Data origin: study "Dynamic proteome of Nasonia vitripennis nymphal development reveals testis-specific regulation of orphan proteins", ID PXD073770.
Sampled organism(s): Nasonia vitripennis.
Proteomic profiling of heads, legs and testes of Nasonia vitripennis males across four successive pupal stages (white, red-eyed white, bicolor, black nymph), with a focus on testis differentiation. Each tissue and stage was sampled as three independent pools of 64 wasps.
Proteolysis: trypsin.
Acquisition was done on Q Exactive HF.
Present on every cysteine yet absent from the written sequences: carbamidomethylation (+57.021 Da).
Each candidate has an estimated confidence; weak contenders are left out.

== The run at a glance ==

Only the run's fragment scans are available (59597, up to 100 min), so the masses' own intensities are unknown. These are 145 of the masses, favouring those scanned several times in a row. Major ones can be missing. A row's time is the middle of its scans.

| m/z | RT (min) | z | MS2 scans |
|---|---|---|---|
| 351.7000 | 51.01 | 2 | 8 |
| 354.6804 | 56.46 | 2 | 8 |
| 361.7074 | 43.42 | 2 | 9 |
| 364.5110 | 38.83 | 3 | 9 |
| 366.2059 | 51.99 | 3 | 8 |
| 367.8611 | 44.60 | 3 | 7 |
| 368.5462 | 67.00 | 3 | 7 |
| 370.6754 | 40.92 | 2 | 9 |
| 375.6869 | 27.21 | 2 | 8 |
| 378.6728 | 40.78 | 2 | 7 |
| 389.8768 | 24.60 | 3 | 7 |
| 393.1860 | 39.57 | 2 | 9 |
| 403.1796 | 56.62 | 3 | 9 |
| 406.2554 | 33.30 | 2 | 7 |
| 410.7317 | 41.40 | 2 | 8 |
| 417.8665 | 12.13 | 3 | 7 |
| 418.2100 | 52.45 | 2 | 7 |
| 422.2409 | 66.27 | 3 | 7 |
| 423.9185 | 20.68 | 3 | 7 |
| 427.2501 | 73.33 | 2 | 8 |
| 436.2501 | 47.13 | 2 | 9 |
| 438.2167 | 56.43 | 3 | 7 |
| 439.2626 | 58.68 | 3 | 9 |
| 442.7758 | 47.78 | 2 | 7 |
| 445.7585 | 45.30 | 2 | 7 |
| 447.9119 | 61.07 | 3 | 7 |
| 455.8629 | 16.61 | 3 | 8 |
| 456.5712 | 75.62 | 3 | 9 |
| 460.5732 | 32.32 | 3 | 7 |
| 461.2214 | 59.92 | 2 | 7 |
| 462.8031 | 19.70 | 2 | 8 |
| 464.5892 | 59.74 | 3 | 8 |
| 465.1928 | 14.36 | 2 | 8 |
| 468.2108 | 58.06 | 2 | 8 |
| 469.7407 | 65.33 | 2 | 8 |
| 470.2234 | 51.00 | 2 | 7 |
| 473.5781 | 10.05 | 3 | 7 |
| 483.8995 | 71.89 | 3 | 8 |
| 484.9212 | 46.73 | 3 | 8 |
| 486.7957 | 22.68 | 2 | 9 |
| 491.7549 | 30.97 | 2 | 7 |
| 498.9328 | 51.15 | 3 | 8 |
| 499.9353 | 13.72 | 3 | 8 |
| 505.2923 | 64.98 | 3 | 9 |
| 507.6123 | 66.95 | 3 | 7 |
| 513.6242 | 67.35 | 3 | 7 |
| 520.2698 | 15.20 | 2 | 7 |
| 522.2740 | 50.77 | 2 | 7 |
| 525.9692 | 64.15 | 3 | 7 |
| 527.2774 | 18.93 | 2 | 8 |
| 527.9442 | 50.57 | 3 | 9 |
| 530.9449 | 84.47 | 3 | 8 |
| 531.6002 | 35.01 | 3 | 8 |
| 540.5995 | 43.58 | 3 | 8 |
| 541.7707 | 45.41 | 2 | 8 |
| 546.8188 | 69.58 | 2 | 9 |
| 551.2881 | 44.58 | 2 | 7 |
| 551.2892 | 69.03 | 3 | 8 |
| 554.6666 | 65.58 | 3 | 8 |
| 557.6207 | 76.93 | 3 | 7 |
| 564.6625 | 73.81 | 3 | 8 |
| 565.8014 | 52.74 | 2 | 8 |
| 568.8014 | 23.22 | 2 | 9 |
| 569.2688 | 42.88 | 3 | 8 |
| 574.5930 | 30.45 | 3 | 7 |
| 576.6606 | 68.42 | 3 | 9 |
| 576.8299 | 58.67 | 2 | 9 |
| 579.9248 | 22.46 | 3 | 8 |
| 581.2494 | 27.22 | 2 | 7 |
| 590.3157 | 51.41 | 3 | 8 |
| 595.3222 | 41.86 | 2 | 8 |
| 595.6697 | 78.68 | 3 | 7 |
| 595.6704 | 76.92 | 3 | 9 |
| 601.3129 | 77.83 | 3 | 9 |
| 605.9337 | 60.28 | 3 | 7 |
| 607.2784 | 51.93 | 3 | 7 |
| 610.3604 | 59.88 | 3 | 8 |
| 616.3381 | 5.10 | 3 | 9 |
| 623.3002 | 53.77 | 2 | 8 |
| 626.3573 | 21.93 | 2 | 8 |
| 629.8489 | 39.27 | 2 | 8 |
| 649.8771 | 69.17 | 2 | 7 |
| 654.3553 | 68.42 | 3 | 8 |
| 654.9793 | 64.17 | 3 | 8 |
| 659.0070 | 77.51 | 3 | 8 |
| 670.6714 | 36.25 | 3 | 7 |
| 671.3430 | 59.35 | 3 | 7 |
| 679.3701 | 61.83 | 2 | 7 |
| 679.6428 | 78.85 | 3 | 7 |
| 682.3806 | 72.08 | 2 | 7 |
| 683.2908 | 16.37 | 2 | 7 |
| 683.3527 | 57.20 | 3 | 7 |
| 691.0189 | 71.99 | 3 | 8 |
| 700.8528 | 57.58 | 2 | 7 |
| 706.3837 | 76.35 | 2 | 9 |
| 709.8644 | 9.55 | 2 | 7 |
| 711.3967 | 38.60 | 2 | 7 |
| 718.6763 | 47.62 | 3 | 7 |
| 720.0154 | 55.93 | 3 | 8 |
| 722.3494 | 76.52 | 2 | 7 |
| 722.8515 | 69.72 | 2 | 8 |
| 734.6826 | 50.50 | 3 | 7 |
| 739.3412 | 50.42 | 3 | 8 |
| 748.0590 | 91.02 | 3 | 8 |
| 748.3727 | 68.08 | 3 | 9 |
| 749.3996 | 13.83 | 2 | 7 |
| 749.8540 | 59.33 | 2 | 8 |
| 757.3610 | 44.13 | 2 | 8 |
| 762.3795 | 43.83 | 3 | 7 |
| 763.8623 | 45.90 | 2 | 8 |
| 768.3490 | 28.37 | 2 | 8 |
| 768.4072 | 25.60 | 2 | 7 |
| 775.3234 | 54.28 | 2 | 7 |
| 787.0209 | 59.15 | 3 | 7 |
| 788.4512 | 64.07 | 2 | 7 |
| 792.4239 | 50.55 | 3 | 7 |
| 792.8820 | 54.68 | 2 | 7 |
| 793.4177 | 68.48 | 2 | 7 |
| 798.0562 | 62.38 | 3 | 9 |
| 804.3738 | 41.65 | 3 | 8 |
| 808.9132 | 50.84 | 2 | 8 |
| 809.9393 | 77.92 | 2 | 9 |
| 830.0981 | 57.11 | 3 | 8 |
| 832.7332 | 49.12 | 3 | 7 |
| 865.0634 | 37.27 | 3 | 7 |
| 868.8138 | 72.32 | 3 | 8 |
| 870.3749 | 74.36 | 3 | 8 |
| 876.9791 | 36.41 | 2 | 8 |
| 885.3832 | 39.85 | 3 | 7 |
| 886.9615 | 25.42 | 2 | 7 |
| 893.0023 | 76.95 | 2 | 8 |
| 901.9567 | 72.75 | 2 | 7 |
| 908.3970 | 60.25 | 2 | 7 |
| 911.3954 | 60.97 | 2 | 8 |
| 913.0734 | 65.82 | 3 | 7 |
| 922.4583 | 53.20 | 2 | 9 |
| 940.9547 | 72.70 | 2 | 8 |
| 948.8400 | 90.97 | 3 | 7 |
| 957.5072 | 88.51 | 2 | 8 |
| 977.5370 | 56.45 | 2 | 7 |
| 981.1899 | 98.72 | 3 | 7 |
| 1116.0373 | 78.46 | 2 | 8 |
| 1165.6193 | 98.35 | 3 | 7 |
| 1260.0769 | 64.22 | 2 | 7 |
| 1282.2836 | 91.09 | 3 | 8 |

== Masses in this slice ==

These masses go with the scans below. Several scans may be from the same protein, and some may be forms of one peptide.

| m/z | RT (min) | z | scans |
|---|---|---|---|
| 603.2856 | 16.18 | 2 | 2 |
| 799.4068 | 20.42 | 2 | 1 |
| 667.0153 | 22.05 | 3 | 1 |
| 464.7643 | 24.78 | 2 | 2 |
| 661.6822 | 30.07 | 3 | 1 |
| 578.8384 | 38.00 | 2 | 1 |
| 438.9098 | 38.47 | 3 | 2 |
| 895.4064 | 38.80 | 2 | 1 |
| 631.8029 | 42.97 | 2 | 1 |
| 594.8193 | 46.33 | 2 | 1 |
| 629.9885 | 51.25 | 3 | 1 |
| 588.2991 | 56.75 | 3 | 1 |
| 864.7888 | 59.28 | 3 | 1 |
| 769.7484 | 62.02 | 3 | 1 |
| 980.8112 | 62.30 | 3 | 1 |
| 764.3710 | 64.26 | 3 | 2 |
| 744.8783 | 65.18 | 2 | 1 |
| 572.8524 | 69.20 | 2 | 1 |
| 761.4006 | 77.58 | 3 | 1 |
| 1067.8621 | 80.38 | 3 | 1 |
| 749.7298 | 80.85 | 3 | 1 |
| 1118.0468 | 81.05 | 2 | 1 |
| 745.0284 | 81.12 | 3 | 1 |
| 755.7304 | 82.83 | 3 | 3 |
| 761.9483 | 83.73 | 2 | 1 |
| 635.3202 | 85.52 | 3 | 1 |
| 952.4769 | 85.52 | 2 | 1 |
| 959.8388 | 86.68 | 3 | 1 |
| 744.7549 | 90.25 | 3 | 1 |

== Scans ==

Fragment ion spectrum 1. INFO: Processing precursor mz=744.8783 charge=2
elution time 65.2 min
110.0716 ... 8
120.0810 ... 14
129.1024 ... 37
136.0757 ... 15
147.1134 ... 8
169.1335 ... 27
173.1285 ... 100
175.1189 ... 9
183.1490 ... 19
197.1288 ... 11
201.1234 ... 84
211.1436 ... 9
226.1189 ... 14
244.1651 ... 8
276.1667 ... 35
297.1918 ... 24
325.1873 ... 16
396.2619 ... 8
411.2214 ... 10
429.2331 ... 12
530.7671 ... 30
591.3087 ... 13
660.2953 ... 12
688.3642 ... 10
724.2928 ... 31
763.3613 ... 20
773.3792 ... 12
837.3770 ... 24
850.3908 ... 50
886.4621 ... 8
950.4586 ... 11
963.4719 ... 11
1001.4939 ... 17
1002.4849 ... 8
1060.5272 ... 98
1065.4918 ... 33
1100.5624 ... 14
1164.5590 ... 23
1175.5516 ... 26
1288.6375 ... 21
Ranking: {"TVLDPISGDLSDTR": "99%"}
From: Splicing factor 3B subunit 3 (A0A7M6URF9)
Matched peaks:
173.1285 → a2
1060.5272 → y10
201.1234 → b2
850.3908 → y8
276.1667 → y2
530.7671 → y10^2
1175.5516 → y11
1288.6375 → y12
763.3613 → y7
183.1490 → int PI-28
591.3087 → y5
429.2331 → b4
963.4719 → y9
411.2214 → b4-18
211.1436 → int PI
175.1189 → y1

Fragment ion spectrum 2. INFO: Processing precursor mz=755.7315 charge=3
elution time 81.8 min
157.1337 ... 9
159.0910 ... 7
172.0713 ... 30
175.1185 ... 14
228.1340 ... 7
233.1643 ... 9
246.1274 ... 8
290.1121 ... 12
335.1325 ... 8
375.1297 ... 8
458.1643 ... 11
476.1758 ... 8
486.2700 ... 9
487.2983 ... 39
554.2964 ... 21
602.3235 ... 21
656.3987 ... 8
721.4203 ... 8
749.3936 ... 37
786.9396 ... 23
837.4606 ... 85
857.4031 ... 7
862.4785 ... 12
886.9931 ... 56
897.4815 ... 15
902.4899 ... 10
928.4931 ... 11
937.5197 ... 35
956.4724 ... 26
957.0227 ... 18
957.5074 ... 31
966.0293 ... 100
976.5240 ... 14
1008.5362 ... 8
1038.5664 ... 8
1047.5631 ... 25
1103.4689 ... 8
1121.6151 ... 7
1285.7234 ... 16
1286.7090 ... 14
Ranking: {"GNYGTVTMRPVLNLFDLQAR": "99%"}
From: Beta-galactosidase (A0A7M7G3Q9)
Matched peaks:
966.0293 → y17^2
837.4606 → y14^2
886.9931 → y15^2
487.2983 → y4
749.3936 → y6
937.5197 → y16^2
957.5074 → y17-17^2
172.0713 → b2
1047.5631 → y18^2
786.9396 → y13^2
602.3235 → y5
957.0227 → y17-18^2
1285.7234 → y11
976.5240 → y8
175.1185 → y1
862.4785 → y7
721.4203 → y12^2
375.1297 → b4-17
335.1325 → b3
1038.5664 → y18-18^2
476.1758 → b5-17
228.1340 → int LN

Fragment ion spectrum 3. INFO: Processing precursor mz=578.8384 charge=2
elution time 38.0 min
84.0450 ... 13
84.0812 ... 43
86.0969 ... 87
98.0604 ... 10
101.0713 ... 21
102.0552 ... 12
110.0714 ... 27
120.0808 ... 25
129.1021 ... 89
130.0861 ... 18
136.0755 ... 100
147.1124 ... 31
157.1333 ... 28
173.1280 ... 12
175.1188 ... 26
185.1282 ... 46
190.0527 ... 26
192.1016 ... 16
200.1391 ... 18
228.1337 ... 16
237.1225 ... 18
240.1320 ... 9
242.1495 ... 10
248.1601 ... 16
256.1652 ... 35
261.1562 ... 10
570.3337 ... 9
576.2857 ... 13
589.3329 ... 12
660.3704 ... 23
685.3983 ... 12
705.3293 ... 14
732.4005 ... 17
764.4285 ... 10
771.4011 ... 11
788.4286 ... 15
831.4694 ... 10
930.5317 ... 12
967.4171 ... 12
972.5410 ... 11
Ranking: {"IAALQASIQNK": "99%"}
From: Uncharacterized protein (100119557, A0A7M7G452)
Matched peaks:
129.1021 → y1-18
86.0969 → immonium L/I
185.1282 → b2
84.0812 → immonium K-17
256.1652 → b3
147.1124 → y1
157.1333 → a2
660.3704 → y6
101.0713 → immonium Q
130.0861 → y1-17
788.4286 → y7
84.0450 → immonium Q-17
589.3329 → y5
972.5410 → y9
771.4011 → y7-17
261.1562 → y2
570.3337 → precursor-17^2

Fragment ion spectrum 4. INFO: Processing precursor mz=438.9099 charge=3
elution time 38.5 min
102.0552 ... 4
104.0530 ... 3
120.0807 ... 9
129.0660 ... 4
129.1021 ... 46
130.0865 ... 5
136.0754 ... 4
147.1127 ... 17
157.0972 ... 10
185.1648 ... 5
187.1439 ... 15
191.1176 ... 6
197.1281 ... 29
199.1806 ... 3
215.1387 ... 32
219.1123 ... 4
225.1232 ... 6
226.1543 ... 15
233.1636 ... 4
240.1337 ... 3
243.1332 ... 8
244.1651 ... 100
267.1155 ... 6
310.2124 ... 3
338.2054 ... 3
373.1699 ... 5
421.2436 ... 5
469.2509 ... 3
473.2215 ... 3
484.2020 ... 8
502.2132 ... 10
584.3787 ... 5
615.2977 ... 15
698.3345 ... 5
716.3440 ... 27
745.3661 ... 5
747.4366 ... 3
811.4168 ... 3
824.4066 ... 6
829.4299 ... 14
Ranking: {"GVAFINNHNLGR at M+3": "35%", "GLPGPVGPPGPSGPK at M+1": "5%"}
From: Beta-galactosidase (A0A7M7G3Q9), if the peptide is right
Matched peaks under the best match:
129.1021 → a2
157.0972 → b2
120.0807 → immonium F
824.4066 → y7
469.2509 → y8^2

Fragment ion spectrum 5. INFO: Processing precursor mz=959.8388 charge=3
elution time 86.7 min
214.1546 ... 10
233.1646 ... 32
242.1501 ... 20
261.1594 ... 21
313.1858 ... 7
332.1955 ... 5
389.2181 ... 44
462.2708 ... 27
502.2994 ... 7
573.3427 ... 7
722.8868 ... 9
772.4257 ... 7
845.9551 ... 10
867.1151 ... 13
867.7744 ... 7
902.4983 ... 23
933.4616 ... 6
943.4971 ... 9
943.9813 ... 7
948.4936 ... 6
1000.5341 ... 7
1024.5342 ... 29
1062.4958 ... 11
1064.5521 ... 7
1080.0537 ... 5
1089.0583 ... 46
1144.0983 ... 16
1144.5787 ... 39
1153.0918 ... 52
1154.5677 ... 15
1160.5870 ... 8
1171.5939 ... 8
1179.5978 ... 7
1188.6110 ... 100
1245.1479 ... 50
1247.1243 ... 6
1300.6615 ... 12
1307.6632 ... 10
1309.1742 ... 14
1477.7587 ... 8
Ranking: {"FLQLAQEEDLFVLLRPGPYICAER": "90%"}
From: Beta-galactosidase (A0A7M7G3Q9)
Matched peaks:
1188.6110 → y20^2
1153.0918 → y19^2
1245.1479 → y21^2
1089.0583 → y18^2
389.2181 → b3
1144.5787 → y19-17^2
233.1646 → a2
1024.5342 → y17^2
902.4983 → y15^2
261.1594 → b2
242.1501 → int LQ
1144.0983 → y19-18^2
1309.1742 → y22^2
1300.6615 → y22-17^2
1062.4958 → y9
214.1546 → int LQ-28
845.9551 → y14^2
722.8868 → y12^2
573.3427 → b5
313.1858 → int QLA
502.2994 → b4
1179.5978 → y20-18^2
772.4257 → y13^2
1080.0537 → y18-18^2

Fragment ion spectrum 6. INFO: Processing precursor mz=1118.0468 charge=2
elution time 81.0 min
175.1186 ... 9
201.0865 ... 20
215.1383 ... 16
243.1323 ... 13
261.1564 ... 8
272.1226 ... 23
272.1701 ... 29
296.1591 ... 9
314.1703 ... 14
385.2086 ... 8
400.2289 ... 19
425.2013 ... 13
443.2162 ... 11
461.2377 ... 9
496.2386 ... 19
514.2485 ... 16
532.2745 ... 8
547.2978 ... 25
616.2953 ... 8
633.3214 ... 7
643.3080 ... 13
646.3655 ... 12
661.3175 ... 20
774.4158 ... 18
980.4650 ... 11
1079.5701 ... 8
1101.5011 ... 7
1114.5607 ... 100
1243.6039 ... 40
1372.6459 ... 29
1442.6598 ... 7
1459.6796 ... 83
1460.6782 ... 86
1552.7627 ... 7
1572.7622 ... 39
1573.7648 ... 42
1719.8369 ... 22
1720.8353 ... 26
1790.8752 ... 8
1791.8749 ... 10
Ranking: {"ELAEAFLSEEPNEQVFGAPR at M+2": "99%"}
From: Splicing factor 3B subunit 3 (A0A7M6URF9)
Matched peaks:
1114.5607 → y10
1573.7648 → y14+i
1243.6039 → y11
1572.7622 → y14
1372.6459 → y12
272.1701 → y2
1720.8353 → y15+i
547.2978 → y5
272.1226 → int AEA
1719.8369 → y15
201.0865 → int AE
661.3175 → b6
496.2386 → b5-18
400.2289 → y4
215.1383 → a2
514.2485 → b5
314.1703 → b3
243.1323 → b2
425.2013 → b4-18
643.3080 → b6-18
646.3655 → y6
443.2162 → b4
1791.8749 → y16+i
461.2377 → int EAFL
296.1591 → b3-18
175.1186 → y1
1790.8752 → y16
385.2086 → int LAEA
633.3214 → a6
1101.5011 → b10-18

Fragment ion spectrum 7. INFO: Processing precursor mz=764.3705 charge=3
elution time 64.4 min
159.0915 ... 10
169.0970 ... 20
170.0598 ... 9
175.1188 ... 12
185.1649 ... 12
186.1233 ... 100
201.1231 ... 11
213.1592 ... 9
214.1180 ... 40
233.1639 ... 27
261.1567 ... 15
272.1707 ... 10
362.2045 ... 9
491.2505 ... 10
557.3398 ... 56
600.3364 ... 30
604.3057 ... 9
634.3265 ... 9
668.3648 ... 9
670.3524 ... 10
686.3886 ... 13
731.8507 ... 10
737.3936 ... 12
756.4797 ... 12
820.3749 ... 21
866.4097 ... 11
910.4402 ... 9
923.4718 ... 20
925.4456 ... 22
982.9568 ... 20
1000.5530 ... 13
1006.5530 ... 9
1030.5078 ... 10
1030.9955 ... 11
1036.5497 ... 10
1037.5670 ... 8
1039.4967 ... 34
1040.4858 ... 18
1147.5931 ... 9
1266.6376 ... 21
Ranking: {"NVIDGDLCEQFNSIEPGKQK": "90%"}
From: Splicing factor 3B subunit 3 (A0A7M6URF9)
Matched peaks:
186.1233 → a2
557.3398 → y5
214.1180 → b2
1039.4967 → y18^2
925.4456 → y16^2
982.9568 → y17^2
686.3886 → y6
1000.5530 → y9
185.1649 → int VI-28
1030.9955 → y18-17^2
201.1231 → int SI
1030.5078 → y18-18^2
1147.5931 → y10
213.1592 → int VI
668.3648 → y6-18

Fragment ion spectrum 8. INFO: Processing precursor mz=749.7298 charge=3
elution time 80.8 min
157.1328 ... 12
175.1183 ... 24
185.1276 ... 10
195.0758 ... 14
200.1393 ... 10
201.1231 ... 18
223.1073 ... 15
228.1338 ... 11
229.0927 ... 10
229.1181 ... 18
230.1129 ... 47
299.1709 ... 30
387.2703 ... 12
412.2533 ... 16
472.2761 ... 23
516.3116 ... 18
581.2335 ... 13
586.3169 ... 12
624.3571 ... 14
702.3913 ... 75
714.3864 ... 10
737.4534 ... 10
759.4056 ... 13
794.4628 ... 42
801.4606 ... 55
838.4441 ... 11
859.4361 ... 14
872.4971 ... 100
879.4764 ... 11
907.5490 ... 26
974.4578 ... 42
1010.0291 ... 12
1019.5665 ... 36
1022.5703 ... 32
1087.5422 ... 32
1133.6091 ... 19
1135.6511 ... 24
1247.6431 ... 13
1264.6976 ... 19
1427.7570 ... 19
Ranking: {"TQQTLTFYELDLGLNHVVR": "99%"}
From: Splicing factor 3B subunit 3 (A0A7M6URF9)
Matched peaks:
230.1129 → b2
794.4628 → y7
1022.5703 → y9
907.5490 → y8
175.1183 → y1
1135.6511 → y10
1264.6976 → y11
1427.7570 → y12
624.3571 → y5
838.4441 → y14^2
714.3864 → y12^2

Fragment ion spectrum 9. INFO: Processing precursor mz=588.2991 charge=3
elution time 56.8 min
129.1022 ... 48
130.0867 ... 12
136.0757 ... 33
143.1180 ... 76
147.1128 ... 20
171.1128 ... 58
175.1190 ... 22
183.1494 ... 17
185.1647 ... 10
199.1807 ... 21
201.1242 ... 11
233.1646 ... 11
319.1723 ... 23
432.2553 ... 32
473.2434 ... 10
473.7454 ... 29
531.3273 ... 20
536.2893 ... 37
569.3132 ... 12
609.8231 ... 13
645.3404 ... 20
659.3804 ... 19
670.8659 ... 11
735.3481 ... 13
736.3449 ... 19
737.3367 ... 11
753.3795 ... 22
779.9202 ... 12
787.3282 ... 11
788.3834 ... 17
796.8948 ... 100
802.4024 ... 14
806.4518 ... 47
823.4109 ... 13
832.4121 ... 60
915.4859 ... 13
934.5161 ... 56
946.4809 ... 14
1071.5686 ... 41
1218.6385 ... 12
Ranking: {"VASSEAFHQFQVLGSR": "99%"}
From: Bee-milk protein (100120303, A0A7M6UD16)
Matched peaks:
796.8948 → y14^2
143.1180 → a2
832.4121 → y15^2
171.1128 → b2
934.5161 → y8
806.4518 → y7
1071.5686 → y9
536.2893 → y9^2
432.2553 → y4
319.1723 → y3
753.3795 → y13^2
175.1190 → y1
531.3273 → y5
645.3404 → y11^2
659.3804 → y6
788.3834 → y14-17^2
609.8231 → y10^2
823.4109 → y15-18^2
1218.6385 → y10

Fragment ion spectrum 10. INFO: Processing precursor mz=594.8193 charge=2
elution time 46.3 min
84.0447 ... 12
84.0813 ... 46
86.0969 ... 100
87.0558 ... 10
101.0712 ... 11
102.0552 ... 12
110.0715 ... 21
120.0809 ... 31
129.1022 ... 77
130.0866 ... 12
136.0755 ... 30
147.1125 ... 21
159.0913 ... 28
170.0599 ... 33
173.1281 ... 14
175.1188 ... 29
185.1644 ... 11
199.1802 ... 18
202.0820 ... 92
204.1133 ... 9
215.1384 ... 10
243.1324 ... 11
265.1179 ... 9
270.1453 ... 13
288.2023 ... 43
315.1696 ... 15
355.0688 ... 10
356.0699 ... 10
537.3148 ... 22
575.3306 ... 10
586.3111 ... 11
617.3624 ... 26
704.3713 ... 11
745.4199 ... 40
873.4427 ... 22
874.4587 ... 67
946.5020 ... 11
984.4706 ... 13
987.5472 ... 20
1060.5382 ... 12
Ranking: {"SNIEQSIEIR": "90%"}
From: N-acetyl-D-glucosamine kinase (100122843, A0A7M7LJR5)
Matched peaks:
86.0969 → immonium L/I
202.0820 → b2
874.4587 → y7
288.2023 → y2
745.4199 → y6
175.1188 → y1
617.3624 → y5
987.5472 → y8
315.1696 → b3
84.0447 → immonium E-18
102.0552 → immonium E
101.0712 → immonium Q
243.1324 → int IE
87.0558 → immonium N
215.1384 → int IE-28

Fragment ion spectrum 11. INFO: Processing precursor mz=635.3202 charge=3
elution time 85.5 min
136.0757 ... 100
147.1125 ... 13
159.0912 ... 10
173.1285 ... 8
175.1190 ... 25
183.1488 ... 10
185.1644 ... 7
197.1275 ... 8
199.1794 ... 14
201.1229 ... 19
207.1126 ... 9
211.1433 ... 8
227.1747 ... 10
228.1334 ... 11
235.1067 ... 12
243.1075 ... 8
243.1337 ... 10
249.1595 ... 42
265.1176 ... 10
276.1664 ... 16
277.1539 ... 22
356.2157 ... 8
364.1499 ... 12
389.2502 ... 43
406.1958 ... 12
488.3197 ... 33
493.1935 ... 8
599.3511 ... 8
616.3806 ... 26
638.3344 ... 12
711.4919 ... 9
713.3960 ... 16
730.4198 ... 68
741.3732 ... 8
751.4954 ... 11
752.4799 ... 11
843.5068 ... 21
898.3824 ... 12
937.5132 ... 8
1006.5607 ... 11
Ranking: {"YLEYAEEYLNQVLTR": "99%"}
From: Beta-galactosidase (A0A7M7G3Q9)
Matched peaks:
136.0757 → immonium Y
730.4198 → y6
389.2502 → y3
249.1595 → a2
488.3197 → y4
616.3806 → y5
175.1190 → y1
277.1539 → b2
843.5068 → y7
713.3960 → y6-17
276.1664 → y2
898.3824 → b7
406.1958 → b3
364.1499 → int EYA
235.1067 → int YA
228.1334 → int LN
1006.5607 → y8
243.1337 → int LE
207.1126 → int YA-28
741.3732 → y12-17^2
493.1935 → int EYAE
243.1075 → int NQ
599.3511 → y5-17

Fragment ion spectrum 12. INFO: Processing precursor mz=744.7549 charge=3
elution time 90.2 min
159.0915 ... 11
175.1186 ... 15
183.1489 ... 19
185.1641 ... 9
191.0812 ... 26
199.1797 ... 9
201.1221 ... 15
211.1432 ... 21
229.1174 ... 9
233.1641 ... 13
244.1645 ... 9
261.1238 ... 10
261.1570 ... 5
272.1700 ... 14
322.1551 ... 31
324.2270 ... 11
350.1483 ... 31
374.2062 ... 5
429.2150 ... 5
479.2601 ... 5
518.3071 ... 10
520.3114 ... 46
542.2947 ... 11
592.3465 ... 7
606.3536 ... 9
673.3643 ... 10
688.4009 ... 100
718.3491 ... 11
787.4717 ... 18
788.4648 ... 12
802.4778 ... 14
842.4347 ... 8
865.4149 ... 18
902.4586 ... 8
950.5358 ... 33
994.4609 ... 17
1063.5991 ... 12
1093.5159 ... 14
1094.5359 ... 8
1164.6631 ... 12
Ranking: {"YWPLIGPQLTLYVPAPYLK": "90%"}
From: Beta-galactosidase (A0A7M7G3Q9)
Matched peaks:
688.4009 → y6
520.3114 → y4
950.5358 → y8
350.1483 → b2
322.1551 → a2
211.1432 → int PL
183.1489 → int PL-28
787.4717 → y7
1164.6631 → y10
1063.5991 → y9
324.2270 → int PLI
542.2947 → int PAPYL
159.0915 → immonium W
261.1238 → int PY
673.3643 → b5
429.2150 → int PAPY
374.2062 → int PYL

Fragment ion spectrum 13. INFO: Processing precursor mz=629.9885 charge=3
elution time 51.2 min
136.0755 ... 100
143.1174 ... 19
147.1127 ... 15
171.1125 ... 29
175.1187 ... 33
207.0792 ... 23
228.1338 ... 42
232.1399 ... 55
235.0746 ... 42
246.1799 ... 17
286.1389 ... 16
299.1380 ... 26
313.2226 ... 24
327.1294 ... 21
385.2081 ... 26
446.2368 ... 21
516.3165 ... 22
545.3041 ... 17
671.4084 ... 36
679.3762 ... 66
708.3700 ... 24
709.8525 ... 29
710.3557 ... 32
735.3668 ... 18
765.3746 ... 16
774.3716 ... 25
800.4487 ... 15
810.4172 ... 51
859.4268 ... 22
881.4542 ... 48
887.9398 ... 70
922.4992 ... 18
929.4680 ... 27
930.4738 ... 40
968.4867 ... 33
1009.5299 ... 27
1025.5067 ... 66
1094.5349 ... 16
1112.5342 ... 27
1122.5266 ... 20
Ranking: {"IGGLEGGGTHSTLYVVDGR": "99%"}
From: N-acetyl-D-glucosamine kinase (100122843, A0A7M7LJR5)
Matched peaks:
136.0755 → immonium Y
887.9398 → y18^2
232.1399 → y2
228.1338 → b3
175.1187 → y1
710.3557 → y14^2+i
709.8525 → y14^2
171.1125 → b2
1009.5299 → y9
774.3716 → y15^2
708.3700 → y6
859.4268 → y17^2
446.2368 → y4
143.1174 → a2
922.4992 → y8
545.3041 → y5
765.3746 → y15-18^2

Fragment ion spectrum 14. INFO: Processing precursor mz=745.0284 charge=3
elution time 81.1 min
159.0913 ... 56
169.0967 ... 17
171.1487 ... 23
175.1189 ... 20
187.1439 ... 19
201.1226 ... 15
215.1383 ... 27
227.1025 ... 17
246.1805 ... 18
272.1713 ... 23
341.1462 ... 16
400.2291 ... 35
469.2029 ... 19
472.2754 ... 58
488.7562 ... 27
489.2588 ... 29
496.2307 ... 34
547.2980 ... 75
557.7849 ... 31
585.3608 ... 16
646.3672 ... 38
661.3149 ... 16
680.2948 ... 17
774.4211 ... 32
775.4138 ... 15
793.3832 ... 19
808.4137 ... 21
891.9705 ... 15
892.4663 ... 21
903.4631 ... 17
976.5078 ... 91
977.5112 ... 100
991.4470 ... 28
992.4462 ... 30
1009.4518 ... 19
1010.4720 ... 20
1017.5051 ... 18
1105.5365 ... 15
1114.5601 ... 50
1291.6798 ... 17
Ranking: {"ELAEAFLSEEPNEQVFGAPR": "99%"}
From: Splicing factor 3B subunit 3 (A0A7M6URF9)
Matched peaks:
547.2980 → y5
1114.5601 → y10
646.3672 → y6
400.2291 → y4
496.2307 → b5-18
774.4211 → y7
557.7849 → y10^2
215.1383 → a2
272.1713 → y2
175.1189 → y1
469.2029 → int PNEQ
1017.5051 → y9
903.4631 → y8
661.3149 → b6
341.1462 → int EPN
Likely also present: QADHDLIESLMPAIQQEYK/3 at m/z 743.70, with b6 680.2948, b7 793.3832, y6 808.4137, y8 976.5078, b9 1009.4518

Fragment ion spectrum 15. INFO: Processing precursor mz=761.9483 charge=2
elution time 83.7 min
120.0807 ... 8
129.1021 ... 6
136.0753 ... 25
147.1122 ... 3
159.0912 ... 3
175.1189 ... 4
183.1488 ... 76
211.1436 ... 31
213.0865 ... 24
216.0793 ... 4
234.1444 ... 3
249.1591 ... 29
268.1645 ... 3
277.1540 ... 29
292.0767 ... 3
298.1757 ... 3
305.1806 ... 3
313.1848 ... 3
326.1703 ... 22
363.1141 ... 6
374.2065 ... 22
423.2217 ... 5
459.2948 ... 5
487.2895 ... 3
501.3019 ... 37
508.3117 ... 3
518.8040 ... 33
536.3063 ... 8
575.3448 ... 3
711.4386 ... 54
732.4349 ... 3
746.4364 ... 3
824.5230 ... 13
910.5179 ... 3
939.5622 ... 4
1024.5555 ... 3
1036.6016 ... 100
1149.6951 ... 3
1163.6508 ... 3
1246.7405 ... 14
Ranking: {"YLPIPDIPIPVASK": "99%"}
From: Beta-galactosidase (A0A7M7G3Q9)
Matched peaks:
1036.6016 → y10
183.1488 → int LP-28
711.4386 → y7
501.3019 → y5
518.8040 → y10^2
211.1436 → int LP
249.1591 → a2
277.1540 → b2
136.0753 → immonium Y
213.0865 → int PD
374.2065 → b3
326.1703 → int IPD
1246.7405 → y12
824.5230 → y8
536.3063 → int PIPDI
129.1021 → y1-18
423.2217 → int PIPD
459.2948 → a4
305.1806 → y3
1149.6951 → y11
234.1444 → y2
268.1645 → int PVA
487.2895 → b4
147.1122 → y1
575.3448 → y11^2

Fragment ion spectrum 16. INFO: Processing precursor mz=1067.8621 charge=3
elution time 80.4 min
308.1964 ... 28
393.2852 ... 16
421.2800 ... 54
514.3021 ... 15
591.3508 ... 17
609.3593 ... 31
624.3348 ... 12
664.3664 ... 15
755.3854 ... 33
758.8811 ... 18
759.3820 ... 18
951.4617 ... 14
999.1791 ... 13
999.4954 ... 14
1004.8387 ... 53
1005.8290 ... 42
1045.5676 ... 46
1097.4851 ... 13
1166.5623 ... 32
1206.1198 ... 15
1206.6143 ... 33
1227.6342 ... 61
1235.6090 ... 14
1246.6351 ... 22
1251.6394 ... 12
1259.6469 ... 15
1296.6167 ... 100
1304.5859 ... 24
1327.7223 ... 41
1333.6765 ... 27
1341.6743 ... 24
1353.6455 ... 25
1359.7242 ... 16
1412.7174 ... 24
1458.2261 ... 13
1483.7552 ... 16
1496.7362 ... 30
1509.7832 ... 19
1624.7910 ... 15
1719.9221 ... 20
Ranking: {"TSPPLIPYPSWEAHQYSGGSPPEIVSTFR at M+1": "90%"}
From: Bee-milk protein (100120303, A0A7M6UD16)
Matched peaks:
1296.6167 → b24^2
421.2800 → int PPLI
1004.8387 → y27^3
1045.5676 → y9
1166.5623 → y21^2
609.3593 → b6
1496.7362 → y14
308.1964 → int PPL
1333.6765 → y13
1246.6351 → y12
591.3508 → b6-18
1624.7910 → y15
1458.2261 → y26^2

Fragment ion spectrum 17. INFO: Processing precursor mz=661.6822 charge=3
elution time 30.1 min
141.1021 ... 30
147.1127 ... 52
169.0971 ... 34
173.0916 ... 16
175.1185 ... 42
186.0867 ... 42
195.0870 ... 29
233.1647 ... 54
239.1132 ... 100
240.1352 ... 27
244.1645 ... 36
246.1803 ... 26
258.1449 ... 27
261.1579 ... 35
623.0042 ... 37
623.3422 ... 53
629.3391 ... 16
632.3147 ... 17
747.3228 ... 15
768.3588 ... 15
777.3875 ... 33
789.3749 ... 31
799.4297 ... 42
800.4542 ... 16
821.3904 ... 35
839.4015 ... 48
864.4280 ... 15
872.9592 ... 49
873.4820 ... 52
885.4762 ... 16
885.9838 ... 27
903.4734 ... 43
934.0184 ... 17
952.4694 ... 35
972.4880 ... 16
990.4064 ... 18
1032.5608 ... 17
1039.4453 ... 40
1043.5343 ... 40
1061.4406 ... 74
Ranking: {"THNAMNVALKVDDAKEVK": "90%"}
From: Beta-galactosidase (A0A7M7G3Q9)
Matched peaks:
239.1132 → b2
147.1127 → y1
872.9592 → y16^2
903.4734 → y8
952.4694 → b9
246.1803 → y2
885.4762 → y8-18

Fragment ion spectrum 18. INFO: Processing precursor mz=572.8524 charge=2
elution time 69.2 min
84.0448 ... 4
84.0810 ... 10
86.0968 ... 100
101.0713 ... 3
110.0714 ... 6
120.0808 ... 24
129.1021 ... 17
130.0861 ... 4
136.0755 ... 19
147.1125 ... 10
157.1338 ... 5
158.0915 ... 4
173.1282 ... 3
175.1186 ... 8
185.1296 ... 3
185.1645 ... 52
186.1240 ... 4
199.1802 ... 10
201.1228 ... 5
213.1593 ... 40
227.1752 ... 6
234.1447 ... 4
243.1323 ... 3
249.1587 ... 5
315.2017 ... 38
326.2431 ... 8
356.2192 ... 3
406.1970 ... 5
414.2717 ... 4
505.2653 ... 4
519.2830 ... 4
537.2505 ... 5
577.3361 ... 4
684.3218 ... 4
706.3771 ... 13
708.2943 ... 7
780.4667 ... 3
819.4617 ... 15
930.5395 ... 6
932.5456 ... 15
Ranking: {"IVILEYVPAK": "99%"}
From: Splicing factor 3B subunit 3 (A0A7M6URF9)
Matched peaks:
86.0968 → immonium L/I
185.1645 → a2
213.1593 → b2
315.2017 → y3
136.0755 → immonium Y
129.1021 → y1-18
932.5456 → y8
819.4617 → y7
706.3771 → y6
84.0810 → immonium K-17
199.1802 → int IL-28
147.1125 → y1
326.2431 → b3
227.1752 → int IL
201.1228 → y2-17
406.1970 → int LEY
130.0861 → y1-17
414.2717 → y4
577.3361 → y5
519.2830 → int ILEY
84.0448 → immonium E-18
505.2653 → int LEYV
243.1323 → int LE
356.2192 → int ILE

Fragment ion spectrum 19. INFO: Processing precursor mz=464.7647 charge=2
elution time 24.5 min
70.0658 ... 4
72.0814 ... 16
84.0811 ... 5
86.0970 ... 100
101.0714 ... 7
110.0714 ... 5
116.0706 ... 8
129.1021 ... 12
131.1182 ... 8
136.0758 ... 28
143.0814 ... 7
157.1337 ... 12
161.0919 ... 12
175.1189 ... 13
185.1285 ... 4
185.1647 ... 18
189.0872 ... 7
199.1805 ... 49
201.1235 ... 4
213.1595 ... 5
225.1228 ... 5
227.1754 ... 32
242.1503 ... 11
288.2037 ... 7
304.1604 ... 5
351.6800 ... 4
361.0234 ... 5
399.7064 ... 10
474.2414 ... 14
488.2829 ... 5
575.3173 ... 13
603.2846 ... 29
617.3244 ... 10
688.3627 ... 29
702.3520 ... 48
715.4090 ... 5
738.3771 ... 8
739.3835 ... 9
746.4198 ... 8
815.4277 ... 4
Ranking: {"LLVENQGR": "99%"}
From: Beta-galactosidase (A0A7M7G3Q9)
Matched peaks:
86.0970 → immonium L/I
199.1805 → a2
702.3520 → y6
227.1754 → b2
603.2846 → y5
185.1647 → int LV-28
72.0814 → immonium V
474.2414 → y4
175.1189 → y1
399.7064 → y7-17^2
101.0714 → immonium Q
213.1595 → int LV
351.6800 → y6^2

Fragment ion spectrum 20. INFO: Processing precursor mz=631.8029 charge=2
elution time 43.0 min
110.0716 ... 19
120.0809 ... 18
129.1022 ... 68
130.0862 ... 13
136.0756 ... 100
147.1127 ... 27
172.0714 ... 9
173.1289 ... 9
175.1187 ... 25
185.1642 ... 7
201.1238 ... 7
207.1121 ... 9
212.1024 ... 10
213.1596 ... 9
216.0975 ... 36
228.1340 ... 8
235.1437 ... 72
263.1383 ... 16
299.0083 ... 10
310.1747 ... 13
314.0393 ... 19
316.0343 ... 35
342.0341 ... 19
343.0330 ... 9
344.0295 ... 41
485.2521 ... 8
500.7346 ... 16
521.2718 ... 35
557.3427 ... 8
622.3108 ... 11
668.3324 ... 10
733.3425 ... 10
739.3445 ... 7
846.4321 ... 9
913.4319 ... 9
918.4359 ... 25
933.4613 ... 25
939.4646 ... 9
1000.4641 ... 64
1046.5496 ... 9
Ranking: {"YVSGSFHYFR": "99%"}
From: Beta-galactosidase (A0A7M7G3Q9)
Matched peaks:
136.0756 → immonium Y
235.1437 → a2
1000.4641 → y8
175.1187 → y1
110.0716 → immonium H
120.0809 → immonium F
500.7346 → y8^2
263.1383 → b2
622.3108 → y4
913.4319 → y7
485.2521 → y3

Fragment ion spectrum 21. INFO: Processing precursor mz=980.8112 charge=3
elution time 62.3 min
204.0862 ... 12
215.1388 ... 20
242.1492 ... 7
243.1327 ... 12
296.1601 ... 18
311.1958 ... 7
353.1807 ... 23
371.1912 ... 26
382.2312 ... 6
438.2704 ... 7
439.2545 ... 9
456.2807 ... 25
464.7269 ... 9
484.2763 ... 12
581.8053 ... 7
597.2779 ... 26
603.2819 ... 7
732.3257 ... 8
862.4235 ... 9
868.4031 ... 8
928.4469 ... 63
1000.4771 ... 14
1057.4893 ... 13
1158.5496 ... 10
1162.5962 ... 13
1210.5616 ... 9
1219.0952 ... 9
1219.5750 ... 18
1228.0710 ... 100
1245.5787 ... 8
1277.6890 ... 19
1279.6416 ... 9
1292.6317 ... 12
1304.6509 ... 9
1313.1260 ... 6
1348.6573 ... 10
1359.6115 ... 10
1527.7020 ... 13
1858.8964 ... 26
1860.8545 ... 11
Ranking: {"ELAGLPGASFHPTTSINSTEPVENGQER at M+2": "90%"}
From: Endophilin-B1 (A0A7M7QF17)
Matched peaks:
1228.0710 → y23^2
928.4469 → y8
597.2779 → int PGASFH
1858.8964 → y17
371.1912 → b4
456.2807 → a5
353.1807 → b4-18
215.1388 → a2
1219.5750 → y23-17^2
296.1601 → b3-18
1057.4893 → y9
243.1327 → b2
484.2763 → b5
1158.5496 → y10
1359.6115 → y12
1348.6573 → y26^2
464.7269 → y8^2
732.3257 → y6
1245.5787 → y11
603.2819 → y5
242.1492 → int LAG
1313.1260 → y25^2

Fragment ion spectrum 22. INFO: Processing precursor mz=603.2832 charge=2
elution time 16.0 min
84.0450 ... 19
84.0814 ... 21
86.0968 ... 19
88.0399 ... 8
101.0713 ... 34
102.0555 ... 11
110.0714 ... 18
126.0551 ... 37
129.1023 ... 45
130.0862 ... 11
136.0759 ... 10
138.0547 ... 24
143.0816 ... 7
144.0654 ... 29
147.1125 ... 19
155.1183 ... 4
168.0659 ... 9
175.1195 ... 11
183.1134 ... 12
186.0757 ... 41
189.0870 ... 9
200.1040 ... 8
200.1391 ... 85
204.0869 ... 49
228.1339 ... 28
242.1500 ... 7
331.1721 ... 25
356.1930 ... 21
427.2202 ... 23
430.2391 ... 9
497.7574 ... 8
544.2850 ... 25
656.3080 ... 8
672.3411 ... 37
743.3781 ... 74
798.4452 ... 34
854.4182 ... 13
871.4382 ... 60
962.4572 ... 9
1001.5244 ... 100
Ranking: unknown

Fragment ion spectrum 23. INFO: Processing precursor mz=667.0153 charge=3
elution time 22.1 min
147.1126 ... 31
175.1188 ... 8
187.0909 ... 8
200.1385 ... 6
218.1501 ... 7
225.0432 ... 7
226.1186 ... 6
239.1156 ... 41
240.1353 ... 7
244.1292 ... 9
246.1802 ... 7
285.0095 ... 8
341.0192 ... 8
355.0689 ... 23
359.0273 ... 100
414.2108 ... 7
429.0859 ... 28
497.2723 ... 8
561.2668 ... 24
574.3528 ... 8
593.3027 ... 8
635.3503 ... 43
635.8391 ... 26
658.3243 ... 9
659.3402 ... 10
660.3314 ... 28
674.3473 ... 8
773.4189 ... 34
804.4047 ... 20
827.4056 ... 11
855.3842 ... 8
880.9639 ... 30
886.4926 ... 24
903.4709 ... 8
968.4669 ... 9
Compared with scan 17, this peptide measures about 16.00 Da heavier. Recurring here: that scan's b2, y1, y2 and y8. Moved by the same mass, divided by the ion's charge: scan 17's b9 to 968.4669, y16^2 to 880.9639.
Ranking: {"THNAM[Oxidation]NVALKVDDAKEVK": "90%"}
From: Beta-galactosidase (A0A7M7G3Q9)
Matched peaks:
239.1156 → b2
147.1126 → y1
880.9639 → y16^2
804.4047 → y7
968.4669 → b9
903.4709 → y8
855.3842 → b8
574.3528 → y5
246.1802 → y2

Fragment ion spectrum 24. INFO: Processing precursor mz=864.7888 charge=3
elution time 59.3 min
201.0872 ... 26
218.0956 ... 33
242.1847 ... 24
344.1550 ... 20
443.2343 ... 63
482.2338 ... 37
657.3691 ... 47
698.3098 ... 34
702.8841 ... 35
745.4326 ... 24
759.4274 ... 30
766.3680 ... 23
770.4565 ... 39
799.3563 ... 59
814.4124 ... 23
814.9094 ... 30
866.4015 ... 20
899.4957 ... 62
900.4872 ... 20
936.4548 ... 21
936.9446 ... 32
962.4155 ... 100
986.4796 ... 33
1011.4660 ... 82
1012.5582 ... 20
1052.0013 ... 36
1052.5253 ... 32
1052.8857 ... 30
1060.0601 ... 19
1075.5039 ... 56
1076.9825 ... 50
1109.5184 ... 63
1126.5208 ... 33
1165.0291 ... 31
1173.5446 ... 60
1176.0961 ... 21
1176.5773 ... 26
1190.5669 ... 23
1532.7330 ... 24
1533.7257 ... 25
Ranking: {"LKNIIQNHVGTDALLYTTDGSYR": "90%"}
From: Beta-galactosidase (A0A7M7G3Q9)
Matched peaks:
962.4155 → y8
799.3563 → y7
1075.5039 → y9
482.2338 → y4
702.8841 → b13^2
698.3098 → y6
759.4274 → b14^2
1533.7257 → y14+i
242.1847 → b2
1532.7330 → y14
1176.0961 → y21^2

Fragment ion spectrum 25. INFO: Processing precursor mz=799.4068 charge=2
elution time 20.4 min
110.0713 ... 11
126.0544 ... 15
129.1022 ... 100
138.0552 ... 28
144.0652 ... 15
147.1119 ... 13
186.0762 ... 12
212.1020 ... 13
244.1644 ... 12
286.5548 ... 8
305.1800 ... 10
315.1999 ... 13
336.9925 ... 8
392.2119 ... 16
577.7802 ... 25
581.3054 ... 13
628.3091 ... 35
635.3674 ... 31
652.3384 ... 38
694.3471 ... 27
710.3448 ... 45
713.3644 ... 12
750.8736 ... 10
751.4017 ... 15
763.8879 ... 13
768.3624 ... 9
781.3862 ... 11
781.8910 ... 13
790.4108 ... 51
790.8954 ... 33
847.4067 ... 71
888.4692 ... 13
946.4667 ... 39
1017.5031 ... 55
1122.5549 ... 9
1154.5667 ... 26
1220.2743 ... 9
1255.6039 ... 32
Ranking: {"ATGITHAVHGNFSGTK": "99%"}
From: Splicing factor 3B subunit 3 (A0A7M6URF9)
Matched peaks:
129.1022 → y1-18
847.4067 → y8
1017.5031 → y10
790.4108 → precursor-18^2
710.3448 → y7
946.4667 → y9
652.3384 → b7
628.3091 → y12^2
790.8954 → precursor-17^2
1255.6039 → y12
1154.5667 → y11
577.7802 → y11^2
392.2119 → y4
751.4017 → b8
763.8879 → y15^2
581.3054 → b6
212.1020 → b3-18
888.4692 → b9
147.1119 → y1
713.3644 → y14^2
110.0713 → immonium H
305.1800 → y3

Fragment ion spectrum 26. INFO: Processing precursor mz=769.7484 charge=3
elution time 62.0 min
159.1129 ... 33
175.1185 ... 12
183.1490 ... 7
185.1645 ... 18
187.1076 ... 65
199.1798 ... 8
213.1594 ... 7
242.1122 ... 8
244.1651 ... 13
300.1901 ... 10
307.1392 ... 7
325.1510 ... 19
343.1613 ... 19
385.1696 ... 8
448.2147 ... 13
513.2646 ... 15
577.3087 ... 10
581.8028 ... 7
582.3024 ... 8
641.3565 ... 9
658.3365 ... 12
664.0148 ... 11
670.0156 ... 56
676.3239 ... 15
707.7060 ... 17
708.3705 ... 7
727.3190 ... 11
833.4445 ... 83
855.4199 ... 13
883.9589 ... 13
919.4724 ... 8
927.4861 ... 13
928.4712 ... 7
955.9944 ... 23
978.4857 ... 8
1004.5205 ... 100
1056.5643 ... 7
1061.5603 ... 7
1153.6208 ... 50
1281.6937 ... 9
Ranking: {"SVLPGSTPTADKPGPLILDESGR": "99%"}
From: Uncharacterized protein (100119557, A0A7M7G452)
Matched peaks:
1004.5205 → y20^2
833.4445 → y16^2
187.1076 → b2
670.0156 → y20^3
1153.6208 → y11
159.1129 → a2
955.9944 → y19^2
343.1613 → int PGST
185.1645 → int VL-28
707.7060 → y21^3
676.3239 → y6
513.2646 → int PTADK
927.4861 → y18^2
448.2147 → y4
883.9589 → y17^2
175.1185 → y1
577.3087 → y11^2
300.1901 → b3
641.3565 → y12^2
385.1696 → int PTAD
242.1122 → int PGS
213.1594 → int VL
1056.5643 → y10

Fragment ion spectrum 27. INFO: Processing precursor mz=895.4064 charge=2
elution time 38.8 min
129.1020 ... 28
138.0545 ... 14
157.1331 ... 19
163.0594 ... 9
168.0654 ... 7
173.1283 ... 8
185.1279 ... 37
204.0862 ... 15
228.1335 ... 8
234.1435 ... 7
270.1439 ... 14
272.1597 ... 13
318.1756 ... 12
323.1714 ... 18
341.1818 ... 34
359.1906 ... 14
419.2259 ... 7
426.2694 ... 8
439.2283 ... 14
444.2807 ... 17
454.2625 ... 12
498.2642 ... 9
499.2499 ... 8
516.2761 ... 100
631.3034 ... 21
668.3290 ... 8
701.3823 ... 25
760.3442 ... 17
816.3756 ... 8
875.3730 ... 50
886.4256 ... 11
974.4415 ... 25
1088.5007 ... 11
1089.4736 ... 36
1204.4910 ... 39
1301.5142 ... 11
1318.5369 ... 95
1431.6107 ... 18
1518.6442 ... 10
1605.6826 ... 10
Ranking: {"LASSINDDVDEDPTGNK": "99%"}
From: Splicing factor 3B subunit 3 (A0A7M6URF9)
Matched peaks:
516.2761 → y5
1318.5369 → y12
875.3730 → y8
1204.4910 → y11
185.1279 → b2
1089.4736 → y10
341.1818 → b4-18
129.1020 → y1-18
974.4415 → y9
631.3034 → y6
157.1331 → a2
1431.6107 → y13
760.3442 → y7
359.1906 → b4
272.1597 → b3
454.2625 → b5-18
318.1756 → y3
1301.5142 → y12-17
1605.6826 → y15
1518.6442 → y14
498.2642 → y5-18
499.2499 → y5-17
816.3756 → b8
228.1335 → int IN
419.2259 → y4

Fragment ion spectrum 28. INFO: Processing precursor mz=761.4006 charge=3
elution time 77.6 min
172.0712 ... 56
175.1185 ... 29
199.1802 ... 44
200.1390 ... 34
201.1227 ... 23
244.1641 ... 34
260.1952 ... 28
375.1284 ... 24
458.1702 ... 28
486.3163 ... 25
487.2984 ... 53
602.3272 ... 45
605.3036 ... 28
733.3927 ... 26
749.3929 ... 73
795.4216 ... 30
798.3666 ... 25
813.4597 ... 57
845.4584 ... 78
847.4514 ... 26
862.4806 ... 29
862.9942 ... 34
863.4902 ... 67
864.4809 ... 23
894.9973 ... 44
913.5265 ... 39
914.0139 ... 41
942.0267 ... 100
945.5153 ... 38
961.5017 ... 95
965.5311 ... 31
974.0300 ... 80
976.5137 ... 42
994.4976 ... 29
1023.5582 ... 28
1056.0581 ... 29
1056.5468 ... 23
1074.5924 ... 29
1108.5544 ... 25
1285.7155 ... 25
Ranking: {"GNYGTVTM[Oxidation]RPVLNLFDLQAR at M+1": "98%"}
From: Beta-galactosidase (A0A7M7G3Q9)
Matched peaks:
942.0267 → y17-64^2
974.0300 → y17^2
845.4584 → y14^2
749.3929 → y6
863.4902 → y15-64^2+i
813.4597 → y14-64^2
172.0712 → b2
487.2984 → y4
602.3272 → y5
894.9973 → y15^2
976.5137 → y8
945.5153 → y16^2
862.9942 → y15-64^2
175.1185 → y1
862.4806 → y7
1285.7155 → y11
375.1284 → b4-17

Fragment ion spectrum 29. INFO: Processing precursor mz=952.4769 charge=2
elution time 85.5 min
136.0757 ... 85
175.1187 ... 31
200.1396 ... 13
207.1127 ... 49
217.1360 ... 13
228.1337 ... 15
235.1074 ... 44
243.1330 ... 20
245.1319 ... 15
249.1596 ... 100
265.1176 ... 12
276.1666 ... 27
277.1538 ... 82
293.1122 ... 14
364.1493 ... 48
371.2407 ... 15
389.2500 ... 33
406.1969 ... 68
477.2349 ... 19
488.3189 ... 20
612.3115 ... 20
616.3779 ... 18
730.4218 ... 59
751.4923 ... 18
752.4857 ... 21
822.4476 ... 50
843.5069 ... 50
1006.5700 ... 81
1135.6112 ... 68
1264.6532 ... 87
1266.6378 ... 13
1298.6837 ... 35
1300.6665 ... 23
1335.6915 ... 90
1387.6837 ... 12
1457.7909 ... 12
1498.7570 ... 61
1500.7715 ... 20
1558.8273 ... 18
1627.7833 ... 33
The same neutral mass as scan 11, in a different charge state and at about the same time. The peaks in common include that scan's y1, y2, y3, y4, y5, y6, y7 and y8.
Ranking: {"YLEYAEEYLNQVLTR": "99%"}
From: Beta-galactosidase (A0A7M7G3Q9)
Matched peaks:
249.1596 → a2
1335.6915 → y11
1264.6532 → y10
136.0757 → immonium Y
277.1538 → b2
1006.5700 → y8
406.1969 → b3
1135.6112 → y9
1498.7570 → y12
730.4218 → y6
843.5069 → y7
207.1127 → int YA-28
364.1493 → int EYA
235.1074 → int YA
389.2500 → y3
1627.7833 → y13
175.1187 → y1
276.1666 → y2
488.3189 → y4
243.1330 → int LE
477.2349 → int LEYA
616.3779 → y5
228.1337 → int LN
371.2407 → y3-18
293.1122 → int EY
200.1396 → int LN-28
265.1176 → int EY-28

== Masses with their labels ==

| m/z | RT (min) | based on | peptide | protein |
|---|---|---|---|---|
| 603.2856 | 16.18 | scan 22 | no label | - |
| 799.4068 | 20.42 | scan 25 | ATGITHAVHGNFSGTK | Splicing factor 3B subunit 3 (A0A7M6URF9) |
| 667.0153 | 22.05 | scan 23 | THNAM[Oxidation]NVALKVDDAKEVK | Beta-galactosidase (A0A7M7G3Q9) |
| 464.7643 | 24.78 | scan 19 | LLVENQGR | Beta-galactosidase (A0A7M7G3Q9) |
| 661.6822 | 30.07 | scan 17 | THNAMNVALKVDDAKEVK | Beta-galactosidase (A0A7M7G3Q9) |
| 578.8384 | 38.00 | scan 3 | IAALQASIQNK | Uncharacterized protein (A0A7M7G452) |
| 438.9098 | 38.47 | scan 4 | GVAFINNHNLGR at M+3 (only a guess) | Beta-galactosidase (A0A7M7G3Q9), if the peptide is right |
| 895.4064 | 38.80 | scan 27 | LASSINDDVDEDPTGNK | Splicing factor 3B subunit 3 (A0A7M6URF9) |
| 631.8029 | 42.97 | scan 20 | YVSGSFHYFR | Beta-galactosidase (A0A7M7G3Q9) |
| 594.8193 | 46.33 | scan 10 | SNIEQSIEIR | N-acetyl-D-glucosamine kinase (A0A7M7LJR5) |
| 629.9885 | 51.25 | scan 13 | IGGLEGGGTHSTLYVVDGR | N-acetyl-D-glucosamine kinase (A0A7M7LJR5) |
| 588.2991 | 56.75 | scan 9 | VASSEAFHQFQVLGSR | Bee-milk protein (A0A7M6UD16) |
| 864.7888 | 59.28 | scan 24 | LKNIIQNHVGTDALLYTTDGSYR | Beta-galactosidase (A0A7M7G3Q9) |
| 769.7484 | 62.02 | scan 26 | SVLPGSTPTADKPGPLILDESGR | Uncharacterized protein (A0A7M7G452) |
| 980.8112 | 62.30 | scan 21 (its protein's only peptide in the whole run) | ELAGLPGASFHPTTSINSTEPVENGQER at M+2 | Endophilin-B1 (A0A7M7QF17) (rests on one peptide) |
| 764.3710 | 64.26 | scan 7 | NVIDGDLCEQFNSIEPGKQK | Splicing factor 3B subunit 3 (A0A7M6URF9) |
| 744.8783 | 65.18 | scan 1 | TVLDPISGDLSDTR | Splicing factor 3B subunit 3 (A0A7M6URF9) |
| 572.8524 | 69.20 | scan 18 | IVILEYVPAK | Splicing factor 3B subunit 3 (A0A7M6URF9) |
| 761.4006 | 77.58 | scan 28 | GNYGTVTM[Oxidation]RPVLNLFDLQAR at M+1 | Beta-galactosidase (A0A7M7G3Q9) |
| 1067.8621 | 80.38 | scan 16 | TSPPLIPYPSWEAHQYSGGSPPEIVSTFR at M+1 | Bee-milk protein (A0A7M6UD16) |
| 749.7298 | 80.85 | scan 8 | TQQTLTFYELDLGLNHVVR | Splicing factor 3B subunit 3 (A0A7M6URF9) |
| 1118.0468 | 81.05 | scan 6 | ELAEAFLSEEPNEQVFGAPR at M+2 | Splicing factor 3B subunit 3 (A0A7M6URF9) |
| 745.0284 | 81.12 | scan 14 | ELAEAFLSEEPNEQVFGAPR | Splicing factor 3B subunit 3 (A0A7M6URF9) |
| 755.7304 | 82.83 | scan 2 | GNYGTVTMRPVLNLFDLQAR | Beta-galactosidase (A0A7M7G3Q9) |
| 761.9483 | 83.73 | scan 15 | YLPIPDIPIPVASK | Beta-galactosidase (A0A7M7G3Q9) |
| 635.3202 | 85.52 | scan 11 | YLEYAEEYLNQVLTR | Beta-galactosidase (A0A7M7G3Q9) |
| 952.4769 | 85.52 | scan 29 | YLEYAEEYLNQVLTR | Beta-galactosidase (A0A7M7G3Q9) |
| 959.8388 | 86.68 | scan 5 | FLQLAQEEDLFVLLRPGPYICAER | Beta-galactosidase (A0A7M7G3Q9) |
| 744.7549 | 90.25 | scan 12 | YWPLIGPQLTLYVPAPYLK | Beta-galactosidase (A0A7M7G3Q9) |

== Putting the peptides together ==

- Scans 1, 6, 7, 8, 14, 18, 25 and 27: 7 peptides of Splicing factor 3B subunit 3 (A0A7M6URF9). These scans cover residues 11-26, 87-96, 204-222, 676-689, 836-855, 1057-1073 and 1171-1190 of its 1216 residues.
- Scans 2, 5, 11, 12, 15, 17, 19, 20, 23, 24, 28 and 29: 9 peptides of Beta-galactosidase (A0A7M7G3Q9). These scans cover residues 48-57, 105-128, 153-167, 202-224, 358-391, 458-483 and 580-598 of its 638 residues. Scan 4 may belong here too.
- Scans 3 and 26: 2 peptides of Uncharacterized protein (100119557, A0A7M7G452). These scans cover residues 186-196 and 199-221 of its 639 residues.
- Scans 9 and 16: 2 peptides of Bee-milk protein (100120303, A0A7M6UD16). These scans cover residues 88-116 and 278-293 of its 456 residues.
- Scans 10 and 13: 2 peptides of N-acetyl-D-glucosamine kinase (100122843, A0A7M7LJR5). These scans cover residues 25-43 and 393-402 of its 402 residues.